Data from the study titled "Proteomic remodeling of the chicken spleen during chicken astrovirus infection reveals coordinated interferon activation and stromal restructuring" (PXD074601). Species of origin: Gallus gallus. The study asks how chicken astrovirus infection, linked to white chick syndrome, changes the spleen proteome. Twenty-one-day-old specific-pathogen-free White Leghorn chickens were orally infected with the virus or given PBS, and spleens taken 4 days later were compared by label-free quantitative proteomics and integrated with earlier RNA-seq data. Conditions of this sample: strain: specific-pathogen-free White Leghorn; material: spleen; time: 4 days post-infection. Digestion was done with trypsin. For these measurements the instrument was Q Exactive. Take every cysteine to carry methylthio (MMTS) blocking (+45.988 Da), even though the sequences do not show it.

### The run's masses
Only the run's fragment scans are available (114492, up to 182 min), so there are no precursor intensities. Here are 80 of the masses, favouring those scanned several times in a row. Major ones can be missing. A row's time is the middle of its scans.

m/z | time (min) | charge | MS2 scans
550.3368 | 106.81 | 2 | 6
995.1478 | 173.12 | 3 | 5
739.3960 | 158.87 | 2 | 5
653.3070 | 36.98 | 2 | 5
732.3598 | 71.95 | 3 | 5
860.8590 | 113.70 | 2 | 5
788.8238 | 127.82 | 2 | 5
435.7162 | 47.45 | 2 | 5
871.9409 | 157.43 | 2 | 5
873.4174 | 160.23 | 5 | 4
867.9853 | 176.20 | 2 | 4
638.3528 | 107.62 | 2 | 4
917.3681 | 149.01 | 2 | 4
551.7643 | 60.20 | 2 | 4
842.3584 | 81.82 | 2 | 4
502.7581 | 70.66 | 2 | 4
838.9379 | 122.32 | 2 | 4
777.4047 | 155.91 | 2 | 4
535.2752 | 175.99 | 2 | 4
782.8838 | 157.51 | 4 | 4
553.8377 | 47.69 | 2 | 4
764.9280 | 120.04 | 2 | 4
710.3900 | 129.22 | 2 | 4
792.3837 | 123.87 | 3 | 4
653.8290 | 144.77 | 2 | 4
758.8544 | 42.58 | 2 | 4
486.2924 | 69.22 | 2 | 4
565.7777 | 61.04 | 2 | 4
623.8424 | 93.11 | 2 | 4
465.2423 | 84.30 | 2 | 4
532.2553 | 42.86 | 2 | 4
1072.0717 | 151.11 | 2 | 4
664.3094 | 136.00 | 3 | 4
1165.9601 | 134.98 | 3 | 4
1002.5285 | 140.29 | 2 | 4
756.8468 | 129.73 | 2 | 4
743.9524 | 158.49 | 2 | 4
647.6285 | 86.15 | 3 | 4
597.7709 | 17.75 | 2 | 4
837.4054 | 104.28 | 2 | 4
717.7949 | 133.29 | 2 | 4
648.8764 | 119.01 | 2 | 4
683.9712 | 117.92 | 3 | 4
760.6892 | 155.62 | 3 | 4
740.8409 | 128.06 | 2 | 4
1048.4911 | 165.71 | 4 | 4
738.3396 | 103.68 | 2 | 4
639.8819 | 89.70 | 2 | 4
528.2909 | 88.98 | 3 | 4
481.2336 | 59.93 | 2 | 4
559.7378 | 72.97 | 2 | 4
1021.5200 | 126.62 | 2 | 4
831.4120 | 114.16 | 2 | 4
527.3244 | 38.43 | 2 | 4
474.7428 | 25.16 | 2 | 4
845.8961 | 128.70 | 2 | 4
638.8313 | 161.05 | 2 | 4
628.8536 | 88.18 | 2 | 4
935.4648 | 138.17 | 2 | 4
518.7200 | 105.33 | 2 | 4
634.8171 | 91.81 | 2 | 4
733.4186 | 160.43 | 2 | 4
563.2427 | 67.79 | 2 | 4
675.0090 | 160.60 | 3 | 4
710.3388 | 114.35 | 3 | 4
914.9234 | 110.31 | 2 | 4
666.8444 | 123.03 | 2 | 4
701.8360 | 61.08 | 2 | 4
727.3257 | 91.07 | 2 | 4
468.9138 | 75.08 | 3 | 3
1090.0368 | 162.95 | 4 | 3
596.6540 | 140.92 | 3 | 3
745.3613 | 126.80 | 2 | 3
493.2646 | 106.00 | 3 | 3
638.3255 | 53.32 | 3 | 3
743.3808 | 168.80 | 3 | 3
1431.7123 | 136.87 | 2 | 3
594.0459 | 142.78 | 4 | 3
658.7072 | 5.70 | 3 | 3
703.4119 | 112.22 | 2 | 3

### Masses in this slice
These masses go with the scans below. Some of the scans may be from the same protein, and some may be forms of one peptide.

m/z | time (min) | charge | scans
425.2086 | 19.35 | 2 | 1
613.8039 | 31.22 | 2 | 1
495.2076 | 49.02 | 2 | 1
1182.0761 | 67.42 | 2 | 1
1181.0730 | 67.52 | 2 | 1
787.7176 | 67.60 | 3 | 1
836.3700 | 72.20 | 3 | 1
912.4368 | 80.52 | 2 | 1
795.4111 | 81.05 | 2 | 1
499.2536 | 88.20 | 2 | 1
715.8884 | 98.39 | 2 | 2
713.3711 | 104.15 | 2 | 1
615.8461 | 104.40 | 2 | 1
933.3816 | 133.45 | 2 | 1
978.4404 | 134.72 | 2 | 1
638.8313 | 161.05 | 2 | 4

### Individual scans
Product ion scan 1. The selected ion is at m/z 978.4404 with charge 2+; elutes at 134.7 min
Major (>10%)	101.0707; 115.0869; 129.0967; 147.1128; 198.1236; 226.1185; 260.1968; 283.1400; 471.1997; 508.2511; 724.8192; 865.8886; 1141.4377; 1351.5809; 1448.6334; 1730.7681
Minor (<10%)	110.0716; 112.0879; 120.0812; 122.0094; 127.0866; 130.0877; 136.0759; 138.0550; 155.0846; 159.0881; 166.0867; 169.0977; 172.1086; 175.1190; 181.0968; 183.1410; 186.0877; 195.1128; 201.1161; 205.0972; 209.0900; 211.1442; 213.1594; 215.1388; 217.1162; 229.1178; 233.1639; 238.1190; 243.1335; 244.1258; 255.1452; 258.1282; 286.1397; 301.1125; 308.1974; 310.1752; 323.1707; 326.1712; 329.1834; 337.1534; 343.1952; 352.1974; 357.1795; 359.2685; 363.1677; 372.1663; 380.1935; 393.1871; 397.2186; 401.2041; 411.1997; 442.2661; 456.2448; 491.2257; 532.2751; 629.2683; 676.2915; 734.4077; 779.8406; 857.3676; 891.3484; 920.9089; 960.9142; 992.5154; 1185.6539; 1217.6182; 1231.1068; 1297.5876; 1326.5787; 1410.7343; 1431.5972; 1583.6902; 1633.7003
Leading candidate: PQPGQPPLYSGTFDCFR
Conf.: 99%
Protein: Mitochondrial carnitine/acylcarnitine carrier protein (SLC25A20, A0A8V0ZFV5)
Peak annotations: immonium Q 101.07, immonium R-NH3 112.09, immonium F 120.08, immonium Y 136.08, y1+ 175.12, internal GQ 186.09, internal PP 195.11, a2+ 198.12, b2-NH3+ 209.09, internal PL 211.14, b2+ 226.12, internal QPG 283.14, internal PPL 308.20, b3+ 323.17, a4+ 352.20, b4-NH3+ 363.17, b4+ 380.19, internal QPGQ 411.20, b5-NH3+ 491.23, b5+ 508.25, y11++ 676.29, y12++ 724.82, y13-H2O++ 779.84, y15-NH3++ 857.37, y15++ 865.89, y7+ 891.35, y16-H2O++ 920.91, y9+ 1141.44, y11+ 1351.58, y12-NH3+ 1431.60, y12+ 1448.63, y14+ 1633.70, y15+ 1730.77

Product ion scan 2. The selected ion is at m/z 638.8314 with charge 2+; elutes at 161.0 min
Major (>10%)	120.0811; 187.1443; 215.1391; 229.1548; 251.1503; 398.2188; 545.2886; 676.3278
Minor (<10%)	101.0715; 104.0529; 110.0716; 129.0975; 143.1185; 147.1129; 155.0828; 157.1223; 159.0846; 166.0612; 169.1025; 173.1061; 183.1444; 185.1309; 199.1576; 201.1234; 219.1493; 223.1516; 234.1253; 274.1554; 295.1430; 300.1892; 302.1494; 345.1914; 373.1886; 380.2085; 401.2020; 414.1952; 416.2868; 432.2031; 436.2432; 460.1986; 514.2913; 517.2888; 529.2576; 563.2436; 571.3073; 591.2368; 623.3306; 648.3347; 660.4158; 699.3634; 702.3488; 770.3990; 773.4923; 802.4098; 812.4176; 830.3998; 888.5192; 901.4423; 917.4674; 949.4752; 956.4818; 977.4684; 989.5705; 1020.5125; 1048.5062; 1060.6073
Leading candidate: not identified

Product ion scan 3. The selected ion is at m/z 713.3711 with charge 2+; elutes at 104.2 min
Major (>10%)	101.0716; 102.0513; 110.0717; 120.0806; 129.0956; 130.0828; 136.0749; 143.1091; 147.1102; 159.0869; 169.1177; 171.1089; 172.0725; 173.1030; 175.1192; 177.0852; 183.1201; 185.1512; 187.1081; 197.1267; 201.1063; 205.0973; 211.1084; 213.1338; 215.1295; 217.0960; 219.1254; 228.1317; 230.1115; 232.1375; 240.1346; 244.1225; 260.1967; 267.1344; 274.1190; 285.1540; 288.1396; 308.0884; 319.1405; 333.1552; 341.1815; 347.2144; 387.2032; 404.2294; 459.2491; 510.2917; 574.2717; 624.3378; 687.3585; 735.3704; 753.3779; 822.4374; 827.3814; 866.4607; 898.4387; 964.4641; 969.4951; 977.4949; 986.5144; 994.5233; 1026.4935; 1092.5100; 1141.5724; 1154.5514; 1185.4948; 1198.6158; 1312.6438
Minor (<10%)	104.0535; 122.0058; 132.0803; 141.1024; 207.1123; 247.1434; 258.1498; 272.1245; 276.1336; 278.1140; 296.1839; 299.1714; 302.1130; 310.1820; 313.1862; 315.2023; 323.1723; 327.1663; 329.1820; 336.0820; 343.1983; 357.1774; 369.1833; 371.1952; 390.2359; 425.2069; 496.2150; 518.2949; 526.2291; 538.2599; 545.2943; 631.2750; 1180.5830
Leading candidate: LNGFQLENYSLK
Conf.: 99%
Protein: Insulin-like growth factor 2 mRNA-binding protein 3 (IGF2BP3, Q5ZLP8)
Peak annotations: immonium Q 101.07, immonium F 120.08, immonium Y 136.07, y1+ 147.11, b2-NH3+ 211.11, b2+ 228.13, y2+ 260.20, b3+ 285.15, internal NGF 319.14, internal GFQ 333.16, internal LEN 357.18, internal QLE 371.20, y4+ 510.29, y5+ 624.34, y6-H2O+ 735.37, y6+ 753.38, y7+ 866.46, b8-H2O+ 898.44, y8-NH3+ 977.49, y8+ 994.52, y9+ 1141.57, y10-H2O+ 1180.58, y10+ 1198.62, y11+ 1312.64

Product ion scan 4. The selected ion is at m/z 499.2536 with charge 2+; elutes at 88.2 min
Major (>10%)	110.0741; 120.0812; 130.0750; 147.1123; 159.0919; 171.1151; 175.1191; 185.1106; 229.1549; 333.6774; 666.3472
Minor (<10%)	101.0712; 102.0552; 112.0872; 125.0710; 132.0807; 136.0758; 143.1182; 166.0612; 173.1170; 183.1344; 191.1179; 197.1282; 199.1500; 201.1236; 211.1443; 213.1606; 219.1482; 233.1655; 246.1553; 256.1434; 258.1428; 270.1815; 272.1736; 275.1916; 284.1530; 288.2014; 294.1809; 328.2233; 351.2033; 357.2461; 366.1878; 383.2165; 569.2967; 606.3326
Leading candidate: [+42.0106]-AAFPWHAR
Conf.: 85%
Protein: VPS35 endosomal protein-sorting factor-like (C16orf62, A0A8V0Z5D8)
Peak annotations: immonium H 110.07, immonium R-NH3 112.09, immonium F 120.08, immonium W 159.09, y1+ 175.12, y2+ 246.16, y5++ 333.68, y3-NH3+ 366.19, y3+ 383.22, y4+ 569.30, y5+ 666.35

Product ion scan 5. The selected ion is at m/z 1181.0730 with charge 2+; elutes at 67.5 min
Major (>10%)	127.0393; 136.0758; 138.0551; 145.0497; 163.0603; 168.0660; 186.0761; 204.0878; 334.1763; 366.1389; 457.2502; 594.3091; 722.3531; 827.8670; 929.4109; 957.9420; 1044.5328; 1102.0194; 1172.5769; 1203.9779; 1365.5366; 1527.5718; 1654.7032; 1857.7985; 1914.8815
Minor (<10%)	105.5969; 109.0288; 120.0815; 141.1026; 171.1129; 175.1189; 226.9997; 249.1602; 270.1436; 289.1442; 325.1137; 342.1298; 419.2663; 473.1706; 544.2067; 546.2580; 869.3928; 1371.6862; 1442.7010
Leading candidate: VAYIPDEMAAQQPPQQHPQGR
Conf.: 99%
Protein: Insulin-like growth factor 2 mRNA-binding protein 3 (IGF2BP3, Q5ZLP8)
Peak annotations: immonium Y 136.08, b2+ 171.11, y1+ 175.12, b3+ 334.18, internal PDE 342.13, y4+ 457.25, internal PDEM 473.17, internal PDEMA 544.21, y5+ 594.31, y17++ 957.94, y9+ 1044.53, y10+ 1172.58, y12+ 1371.69, y13+ 1442.70, y17+ 1914.88

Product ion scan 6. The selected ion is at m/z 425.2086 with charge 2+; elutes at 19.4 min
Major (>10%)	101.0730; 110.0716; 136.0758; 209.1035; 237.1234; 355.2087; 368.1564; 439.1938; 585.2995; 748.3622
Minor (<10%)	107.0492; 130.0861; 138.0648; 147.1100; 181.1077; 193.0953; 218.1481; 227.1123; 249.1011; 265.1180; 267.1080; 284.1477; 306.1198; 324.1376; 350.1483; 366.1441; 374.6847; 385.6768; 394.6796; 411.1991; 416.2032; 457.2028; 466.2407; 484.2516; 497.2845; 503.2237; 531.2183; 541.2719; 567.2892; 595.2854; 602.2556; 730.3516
Leading candidate: not identified

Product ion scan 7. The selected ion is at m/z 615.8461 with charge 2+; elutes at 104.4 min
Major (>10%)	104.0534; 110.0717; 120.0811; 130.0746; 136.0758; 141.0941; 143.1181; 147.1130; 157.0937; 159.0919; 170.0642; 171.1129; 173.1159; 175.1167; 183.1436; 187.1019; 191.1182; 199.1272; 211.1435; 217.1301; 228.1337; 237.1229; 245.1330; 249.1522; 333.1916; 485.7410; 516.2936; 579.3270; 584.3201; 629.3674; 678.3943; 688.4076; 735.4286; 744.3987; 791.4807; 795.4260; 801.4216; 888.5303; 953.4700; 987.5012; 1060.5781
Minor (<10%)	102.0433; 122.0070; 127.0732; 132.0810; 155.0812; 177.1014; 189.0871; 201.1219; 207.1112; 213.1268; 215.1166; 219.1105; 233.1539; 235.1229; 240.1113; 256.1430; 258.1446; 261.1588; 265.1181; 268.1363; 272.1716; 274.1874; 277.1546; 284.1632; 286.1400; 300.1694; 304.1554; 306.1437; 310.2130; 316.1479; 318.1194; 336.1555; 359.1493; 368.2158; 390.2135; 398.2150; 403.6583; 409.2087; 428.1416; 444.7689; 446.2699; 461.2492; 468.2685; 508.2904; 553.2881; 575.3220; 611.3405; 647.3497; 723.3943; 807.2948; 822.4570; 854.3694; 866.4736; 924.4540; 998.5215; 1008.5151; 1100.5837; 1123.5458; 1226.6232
Leading candidate: GIGDPLVAVYAR
Conf.: 99%
Protein: VPS35 endosomal protein-sorting factor-like (C16orf62, A0A8V0Z5D8)
Peak annotations: immonium Y 136.08, a2+ 143.12, b2+ 171.11, y1+ 175.12, b3+ 228.13, internal IGD 286.14, internal PLV 310.21, y8++ 444.77, y4+ 508.29, b6+ 553.29, y5+ 579.33, y6+ 678.39, b8+ 723.39, y7+ 791.48, b9+ 822.46, y8+ 888.53, y10+ 1060.58

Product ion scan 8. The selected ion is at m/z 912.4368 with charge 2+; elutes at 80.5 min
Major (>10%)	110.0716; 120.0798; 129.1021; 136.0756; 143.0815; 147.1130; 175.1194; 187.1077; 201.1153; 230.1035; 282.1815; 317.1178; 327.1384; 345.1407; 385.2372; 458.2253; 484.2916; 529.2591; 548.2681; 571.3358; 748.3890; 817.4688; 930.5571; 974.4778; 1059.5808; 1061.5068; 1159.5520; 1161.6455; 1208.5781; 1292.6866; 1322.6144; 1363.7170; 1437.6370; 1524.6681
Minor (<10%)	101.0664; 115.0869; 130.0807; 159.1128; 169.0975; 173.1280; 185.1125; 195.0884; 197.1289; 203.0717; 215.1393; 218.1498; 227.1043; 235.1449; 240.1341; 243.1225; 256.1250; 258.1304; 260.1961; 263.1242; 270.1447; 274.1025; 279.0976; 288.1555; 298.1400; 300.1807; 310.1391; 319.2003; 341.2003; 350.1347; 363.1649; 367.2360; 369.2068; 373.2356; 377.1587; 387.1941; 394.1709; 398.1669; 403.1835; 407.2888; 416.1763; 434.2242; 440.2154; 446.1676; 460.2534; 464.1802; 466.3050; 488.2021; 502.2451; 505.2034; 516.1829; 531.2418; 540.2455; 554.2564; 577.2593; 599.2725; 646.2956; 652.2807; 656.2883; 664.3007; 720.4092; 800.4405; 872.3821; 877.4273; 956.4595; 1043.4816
Leading candidate: VSLSDNFSPETVNDTAK
Conf.: 99%
Protein: VPS35 endosomal protein-sorting factor-like (C16orf62, A0A8V0Z5D8)
Peak annotations: immonium F 120.08, y1-H2O+ 129.10, y1+ 147.11, a2+ 159.11, b2-H2O+ 169.10, b2+ 187.11, y2+ 218.15, internal SLS-H2O 270.14, b3-H2O+ 282.18, internal SLS 288.16, y3+ 319.20, b4-H2O+ 369.21, internal SLSD 403.18, y4+ 434.22, internal SDNF 464.18, b5+ 502.25, y5-NH3+ 531.24, y5+ 548.27, b6-NH3+ 599.27, internal PETVND 656.29, y7+ 748.39, y8+ 877.43, y9-H2O+ 956.46, y9+ 974.48, y10+ 1061.51, y11+ 1208.58, y12+ 1322.61, y13+ 1437.64, y14+ 1524.67

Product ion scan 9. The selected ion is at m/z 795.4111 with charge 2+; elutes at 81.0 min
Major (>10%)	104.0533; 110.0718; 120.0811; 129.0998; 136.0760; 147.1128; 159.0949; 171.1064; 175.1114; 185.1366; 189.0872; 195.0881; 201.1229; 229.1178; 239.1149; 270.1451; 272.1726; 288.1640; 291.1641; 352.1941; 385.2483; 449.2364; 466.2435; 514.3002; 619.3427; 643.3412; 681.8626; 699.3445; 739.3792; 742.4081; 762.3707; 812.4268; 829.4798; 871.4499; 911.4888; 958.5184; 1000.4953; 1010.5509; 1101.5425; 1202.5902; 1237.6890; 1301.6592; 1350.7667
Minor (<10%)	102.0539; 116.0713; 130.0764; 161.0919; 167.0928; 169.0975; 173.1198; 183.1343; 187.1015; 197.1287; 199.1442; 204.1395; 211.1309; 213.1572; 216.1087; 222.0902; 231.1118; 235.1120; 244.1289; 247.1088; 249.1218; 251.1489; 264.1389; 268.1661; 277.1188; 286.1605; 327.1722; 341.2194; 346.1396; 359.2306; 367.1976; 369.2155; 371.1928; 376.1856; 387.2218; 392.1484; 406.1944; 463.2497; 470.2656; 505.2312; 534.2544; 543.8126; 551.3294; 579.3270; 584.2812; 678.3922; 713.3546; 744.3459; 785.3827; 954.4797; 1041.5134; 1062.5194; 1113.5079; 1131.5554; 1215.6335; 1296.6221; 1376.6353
Leading candidate: TSVVTTEEVEELPR as its M+1 isotope
Conf.: 99%
Protein: Nuclear pore complex protein (NUP107, A0A8V0YN32)
Peak annotations: immonium E 102.05, a2+ 161.09, b2+ 189.09, b3-H2O+ 270.15, y2+ 272.17, a4+ 359.23, b4-H2O+ 369.22, b4+ 387.22, b5-H2O+ 470.27, y4+ 514.30, y5+ 643.34, y6+ 742.41, y7+ 871.45, y8+ 1000.50, y9+ 1101.54, y10+ 1202.59, y11+ 1301.66

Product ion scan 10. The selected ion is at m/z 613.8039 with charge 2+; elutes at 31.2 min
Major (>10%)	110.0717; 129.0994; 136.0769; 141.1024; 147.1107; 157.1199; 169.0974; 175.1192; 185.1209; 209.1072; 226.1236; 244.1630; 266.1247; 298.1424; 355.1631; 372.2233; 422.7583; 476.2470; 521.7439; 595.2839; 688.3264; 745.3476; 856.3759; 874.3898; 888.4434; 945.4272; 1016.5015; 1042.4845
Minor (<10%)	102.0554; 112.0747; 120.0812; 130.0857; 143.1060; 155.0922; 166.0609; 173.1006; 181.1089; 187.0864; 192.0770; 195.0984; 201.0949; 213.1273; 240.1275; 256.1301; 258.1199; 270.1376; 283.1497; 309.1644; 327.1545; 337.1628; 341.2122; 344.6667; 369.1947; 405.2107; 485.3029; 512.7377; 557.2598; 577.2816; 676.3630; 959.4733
Leading candidate: IAPAEGPDATER
Conf.: 99%
Protein: a variant or close relative of Insulin-like growth factor 2 mRNA-binding protein 3 (IGF2BP3, Q5ZLP8)
Peak annotations: immonium E 102.06, internal AP-CO 141.10, internal AP 169.10, y1+ 175.12, internal PAE 298.14, y6++ 344.67, internal PAEG 355.16, y3+ 405.21, y4+ 476.25, y10-H2O++ 512.74, y10++ 521.74, y11++ 557.26, y6+ 688.33, y7+ 745.35, y8-H2O+ 856.38, y8+ 874.39, y9+ 945.43, y10+ 1042.48
Another precursor seems to contribute: AHGAPDTSELAR, 2+, precursor 612.80. Ions: b3+ 266.12, b4+ 337.16, y6+ 676.36, y8+ 888.44, y9+ 959.47, y10+ 1016.50

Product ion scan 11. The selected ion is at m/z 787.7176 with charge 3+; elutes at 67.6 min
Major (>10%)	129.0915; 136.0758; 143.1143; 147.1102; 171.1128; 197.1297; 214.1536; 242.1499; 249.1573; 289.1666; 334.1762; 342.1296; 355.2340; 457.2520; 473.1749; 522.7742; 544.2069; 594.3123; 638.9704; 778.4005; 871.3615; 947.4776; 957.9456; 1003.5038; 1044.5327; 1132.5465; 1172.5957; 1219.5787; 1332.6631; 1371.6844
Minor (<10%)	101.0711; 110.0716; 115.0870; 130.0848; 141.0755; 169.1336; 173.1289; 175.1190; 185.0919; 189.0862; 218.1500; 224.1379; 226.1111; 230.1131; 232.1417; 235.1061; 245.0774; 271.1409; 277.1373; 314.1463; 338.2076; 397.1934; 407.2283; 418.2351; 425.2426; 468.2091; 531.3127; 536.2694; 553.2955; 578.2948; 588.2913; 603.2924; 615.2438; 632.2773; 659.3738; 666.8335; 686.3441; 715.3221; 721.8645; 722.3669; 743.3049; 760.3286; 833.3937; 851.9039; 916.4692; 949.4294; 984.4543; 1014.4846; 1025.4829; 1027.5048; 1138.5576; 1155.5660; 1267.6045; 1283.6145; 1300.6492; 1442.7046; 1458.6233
The same neutral mass as scan 5, at another charge and at about the same time. The peaks in common include scan 5's y1+, y4+, y5+, y9+, y10+, y12+, y13+ and y17++.
Leading candidate: VAYIPDEMAAQQPPQQHPQGR
Conf.: 99%
Protein: Insulin-like growth factor 2 mRNA-binding protein 3 (IGF2BP3, Q5ZLP8)
Peak annotations: immonium Q 101.07, immonium H 110.07, immonium Y 136.08, b2+ 171.11, y1+ 175.12, y2+ 232.14, internal AY 235.11, internal DE 245.08, internal AAQ 271.14, b3+ 334.18, internal PDE 342.13, y4+ 457.25, y9++ 522.77, internal PDEMA 544.21, internal PPQQH 588.29, y5+ 594.31, internal PDEMAA 615.24, y12++ 686.34, y13++ 721.86, y6+ 722.37, y7-NH3+ 833.39, y15++ 851.90, y8+ 947.48, y17-NH3++ 949.43, y17++ 957.95, y18++ 1014.48, y9-NH3+ 1027.50, y9+ 1044.53, y10-NH3+ 1155.57, y10+ 1172.60, y11-NH3+ 1283.61, y11+ 1300.65, y12+ 1371.68, y13+ 1442.70

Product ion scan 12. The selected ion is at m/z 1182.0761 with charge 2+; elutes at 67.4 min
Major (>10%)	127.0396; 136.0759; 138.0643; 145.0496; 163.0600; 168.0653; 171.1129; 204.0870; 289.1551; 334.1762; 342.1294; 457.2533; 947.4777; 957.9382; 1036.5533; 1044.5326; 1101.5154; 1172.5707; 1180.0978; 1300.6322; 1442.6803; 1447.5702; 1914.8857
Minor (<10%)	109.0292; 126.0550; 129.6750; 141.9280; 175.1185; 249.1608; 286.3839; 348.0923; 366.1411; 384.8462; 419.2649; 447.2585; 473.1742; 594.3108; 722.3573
Leading candidate: VAYIPDEMAAQQPPQQHPQGR as its M+2 isotope
Conf.: 99%
Protein: Insulin-like growth factor 2 mRNA-binding protein 3 (IGF2BP3, Q5ZLP8)
Peak annotations: immonium Y 136.08, b2+ 171.11, y1+ 175.12, b3+ 334.18, internal PDE 342.13, a4+ 419.26, b4+ 447.26, y4+ 457.25, y5+ 594.31, y6+ 722.36, y8+ 947.48, y17++ 957.94, y9+ 1044.53, y10+ 1172.57, y11+ 1300.63, y17+ 1914.89

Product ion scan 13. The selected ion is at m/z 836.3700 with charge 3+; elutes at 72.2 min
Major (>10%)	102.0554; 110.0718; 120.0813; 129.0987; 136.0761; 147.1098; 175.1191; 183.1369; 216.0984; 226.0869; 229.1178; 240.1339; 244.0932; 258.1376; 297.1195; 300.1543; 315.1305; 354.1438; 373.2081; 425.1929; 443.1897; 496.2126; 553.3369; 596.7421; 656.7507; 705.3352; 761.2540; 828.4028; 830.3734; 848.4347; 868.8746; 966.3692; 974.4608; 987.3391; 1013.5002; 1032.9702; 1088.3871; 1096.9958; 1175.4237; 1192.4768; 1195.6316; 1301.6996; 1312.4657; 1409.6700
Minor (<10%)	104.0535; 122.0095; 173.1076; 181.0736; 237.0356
Leading candidate: ENAGAAEKPITIHSTPEGCSTACK
Conf.: 90%
Protein: Insulin-like growth factor 2 mRNA-binding protein 3 (IGF2BP3, Q5ZLP8)
Peak annotations: a1+ 102.06, immonium H 110.07, a2+ 216.10, y4-NH3++ 226.09, internal CS 237.04, b2+ 244.09, b3-H2O+ 297.12, b3+ 315.13, b4-H2O+ 354.14, b5+ 443.19, b6-H2O+ 496.21, y12++ 656.75, y7+ 761.25, precursor-H2O+++ 830.37, y16++ 868.87, y9+ 987.34, y19++ 1032.97, y10+ 1088.39, y21++ 1097.00, y11+ 1175.42, b12+ 1195.63, y12+ 1312.47

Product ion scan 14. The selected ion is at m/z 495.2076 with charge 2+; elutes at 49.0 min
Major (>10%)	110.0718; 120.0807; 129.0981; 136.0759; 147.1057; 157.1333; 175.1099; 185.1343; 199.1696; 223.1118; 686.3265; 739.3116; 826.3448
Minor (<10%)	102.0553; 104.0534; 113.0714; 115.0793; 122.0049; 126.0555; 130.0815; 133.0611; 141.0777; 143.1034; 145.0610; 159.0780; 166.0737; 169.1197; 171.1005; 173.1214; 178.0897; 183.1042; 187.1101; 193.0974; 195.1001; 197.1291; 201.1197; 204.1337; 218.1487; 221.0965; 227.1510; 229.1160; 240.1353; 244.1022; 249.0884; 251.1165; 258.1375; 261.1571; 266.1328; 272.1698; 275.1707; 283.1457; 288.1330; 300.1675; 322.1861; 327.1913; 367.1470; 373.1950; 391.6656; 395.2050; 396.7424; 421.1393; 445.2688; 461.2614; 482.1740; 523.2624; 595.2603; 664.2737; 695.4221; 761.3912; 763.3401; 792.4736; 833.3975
Leading candidate: YSGSLDCAK
Conf.: 99%
Protein: Mitochondrial carnitine/acylcarnitine carrier protein (SLC25A20, A0A8V0ZFV5)
Peak annotations: immonium Y 136.08, y2+ 218.15, y3+ 367.15, y4+ 482.17, y5+ 595.26, y6-H2O+ 664.27, y7+ 739.31, y8+ 826.34

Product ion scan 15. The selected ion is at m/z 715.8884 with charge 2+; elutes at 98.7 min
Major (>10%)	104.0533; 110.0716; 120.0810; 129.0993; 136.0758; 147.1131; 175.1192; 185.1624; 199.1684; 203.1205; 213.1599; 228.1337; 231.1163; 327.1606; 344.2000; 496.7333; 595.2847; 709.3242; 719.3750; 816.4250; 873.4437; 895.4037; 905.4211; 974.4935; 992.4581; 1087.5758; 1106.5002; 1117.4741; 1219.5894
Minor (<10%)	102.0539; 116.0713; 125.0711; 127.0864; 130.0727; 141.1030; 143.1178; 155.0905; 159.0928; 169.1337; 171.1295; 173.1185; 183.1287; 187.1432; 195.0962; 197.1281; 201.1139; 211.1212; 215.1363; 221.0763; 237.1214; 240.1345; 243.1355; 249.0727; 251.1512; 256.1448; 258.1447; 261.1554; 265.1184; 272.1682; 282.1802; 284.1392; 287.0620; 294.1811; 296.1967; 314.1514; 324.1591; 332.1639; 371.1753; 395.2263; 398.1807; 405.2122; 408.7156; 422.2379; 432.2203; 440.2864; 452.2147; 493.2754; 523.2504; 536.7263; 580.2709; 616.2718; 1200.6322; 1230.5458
Leading candidate: MVIITGPPEAQFK
Conf.: 99%
Protein: Insulin-like growth factor 2 mRNA-binding protein 3 (IGF2BP3, Q5ZLP8)
Peak annotations: immonium E 102.05, immonium M 104.05, immonium F 120.08, y1+ 147.11, a2+ 203.12, b2+ 231.12, y2+ 294.18, b3+ 344.20, y3-NH3+ 405.21, y7++ 408.72, y3+ 422.24, y4+ 493.28, internal PPEAQ 523.25, y6+ 719.38, y7+ 816.43, y8+ 873.44, y9+ 974.49, y10+ 1087.58
Another precursor seems to contribute: IVINPWNYQER, 2+, precursor 716.37. Ions: y1+ 175.12, b2+ 213.16, y3+ 432.22, b4+ 440.29, y4+ 595.28, y5+ 709.32, y6+ 895.40, y7+ 992.46, y8+ 1106.50, y9+ 1219.59

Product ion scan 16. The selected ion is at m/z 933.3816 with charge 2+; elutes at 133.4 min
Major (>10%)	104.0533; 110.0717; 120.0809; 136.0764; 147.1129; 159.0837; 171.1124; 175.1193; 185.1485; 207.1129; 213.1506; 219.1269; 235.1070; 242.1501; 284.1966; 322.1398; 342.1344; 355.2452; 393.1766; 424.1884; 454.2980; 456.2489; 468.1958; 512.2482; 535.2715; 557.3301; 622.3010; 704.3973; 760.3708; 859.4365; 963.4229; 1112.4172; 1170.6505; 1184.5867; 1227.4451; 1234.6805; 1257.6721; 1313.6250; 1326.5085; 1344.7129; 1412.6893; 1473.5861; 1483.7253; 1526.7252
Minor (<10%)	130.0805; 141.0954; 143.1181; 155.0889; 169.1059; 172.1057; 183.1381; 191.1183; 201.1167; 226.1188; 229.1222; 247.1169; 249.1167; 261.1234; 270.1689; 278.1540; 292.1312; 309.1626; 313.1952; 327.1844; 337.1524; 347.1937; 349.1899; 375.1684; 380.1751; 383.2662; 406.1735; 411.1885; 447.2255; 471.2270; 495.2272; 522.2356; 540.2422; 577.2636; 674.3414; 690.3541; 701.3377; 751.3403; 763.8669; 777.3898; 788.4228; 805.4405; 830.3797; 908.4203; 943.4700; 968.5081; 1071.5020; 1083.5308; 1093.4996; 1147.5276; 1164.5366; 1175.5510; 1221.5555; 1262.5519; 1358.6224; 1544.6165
Leading candidate: TGYAFVDCPDESWAMK
Conf.: 99%
Protein: Insulin-like growth factor 2 mRNA-binding protein 3 (IGF2BP3, Q5ZLP8)
Peak annotations: immonium M 104.05, immonium F 120.08, immonium Y 136.08, y1+ 147.11, y2-NH3+ 261.12, y2+ 278.15, internal GYA 292.13, b3+ 322.14, y3+ 349.19, b4-H2O+ 375.17, b4+ 393.18, a5+ 512.25, b5-H2O+ 522.24, y4+ 535.27, b5+ 540.24, y5+ 622.30, y6+ 751.34, y8+ 963.42, y9+ 1112.42, y10+ 1227.45, y11+ 1326.51, y12+ 1473.59, y13+ 1544.62

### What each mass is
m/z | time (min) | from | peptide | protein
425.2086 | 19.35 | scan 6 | not assigned | -
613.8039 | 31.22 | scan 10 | IAPAEGPDATER | a variant or close relative of IGF2BP3
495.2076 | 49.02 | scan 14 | YSGSLDCAK | SLC25A20
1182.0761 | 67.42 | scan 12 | VAYIPDEMAAQQPPQQHPQGR as its M+2 isotope | IGF2BP3
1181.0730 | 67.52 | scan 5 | VAYIPDEMAAQQPPQQHPQGR | IGF2BP3
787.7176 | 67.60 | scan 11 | VAYIPDEMAAQQPPQQHPQGR | IGF2BP3
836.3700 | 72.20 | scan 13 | ENAGAAEKPITIHSTPEGCSTACK | IGF2BP3
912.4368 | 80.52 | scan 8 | VSLSDNFSPETVNDTAK | C16orf62
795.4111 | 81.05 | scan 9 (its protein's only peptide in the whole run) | TSVVTTEEVEELPR as its M+1 isotope | NUP107 (rests on one peptide)
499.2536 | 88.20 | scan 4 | [+42.0106]-AAFPWHAR | C16orf62
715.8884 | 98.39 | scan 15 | MVIITGPPEAQFK | IGF2BP3
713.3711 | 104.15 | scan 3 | LNGFQLENYSLK | IGF2BP3
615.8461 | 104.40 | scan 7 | GIGDPLVAVYAR | C16orf62
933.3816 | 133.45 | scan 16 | TGYAFVDCPDESWAMK | IGF2BP3
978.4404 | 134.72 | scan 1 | PQPGQPPLYSGTFDCFR | SLC25A20
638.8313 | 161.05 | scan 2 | not assigned | -

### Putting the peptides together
- Scans 1 and 14: 2 peptides of Mitochondrial carnitine/acylcarnitine carrier protein (SLC25A20, A0A8V0ZFV5). These scans cover residues 44-60 and 149-157 of its 298 residues.
- Scans 3, 5, 10, 11, 12, 13, 15 and 16: 6 peptides of Insulin-like growth factor 2 mRNA-binding protein 3 (IGF2BP3, Q5ZLP8) or of its close relatives.
- Scans 4, 7 and 8: 3 peptides of VPS35 endosomal protein-sorting factor-like (C16orf62, A0A8V0Z5D8). These scans cover residues 2-9, 258-274 and 325-336 of its 974 residues.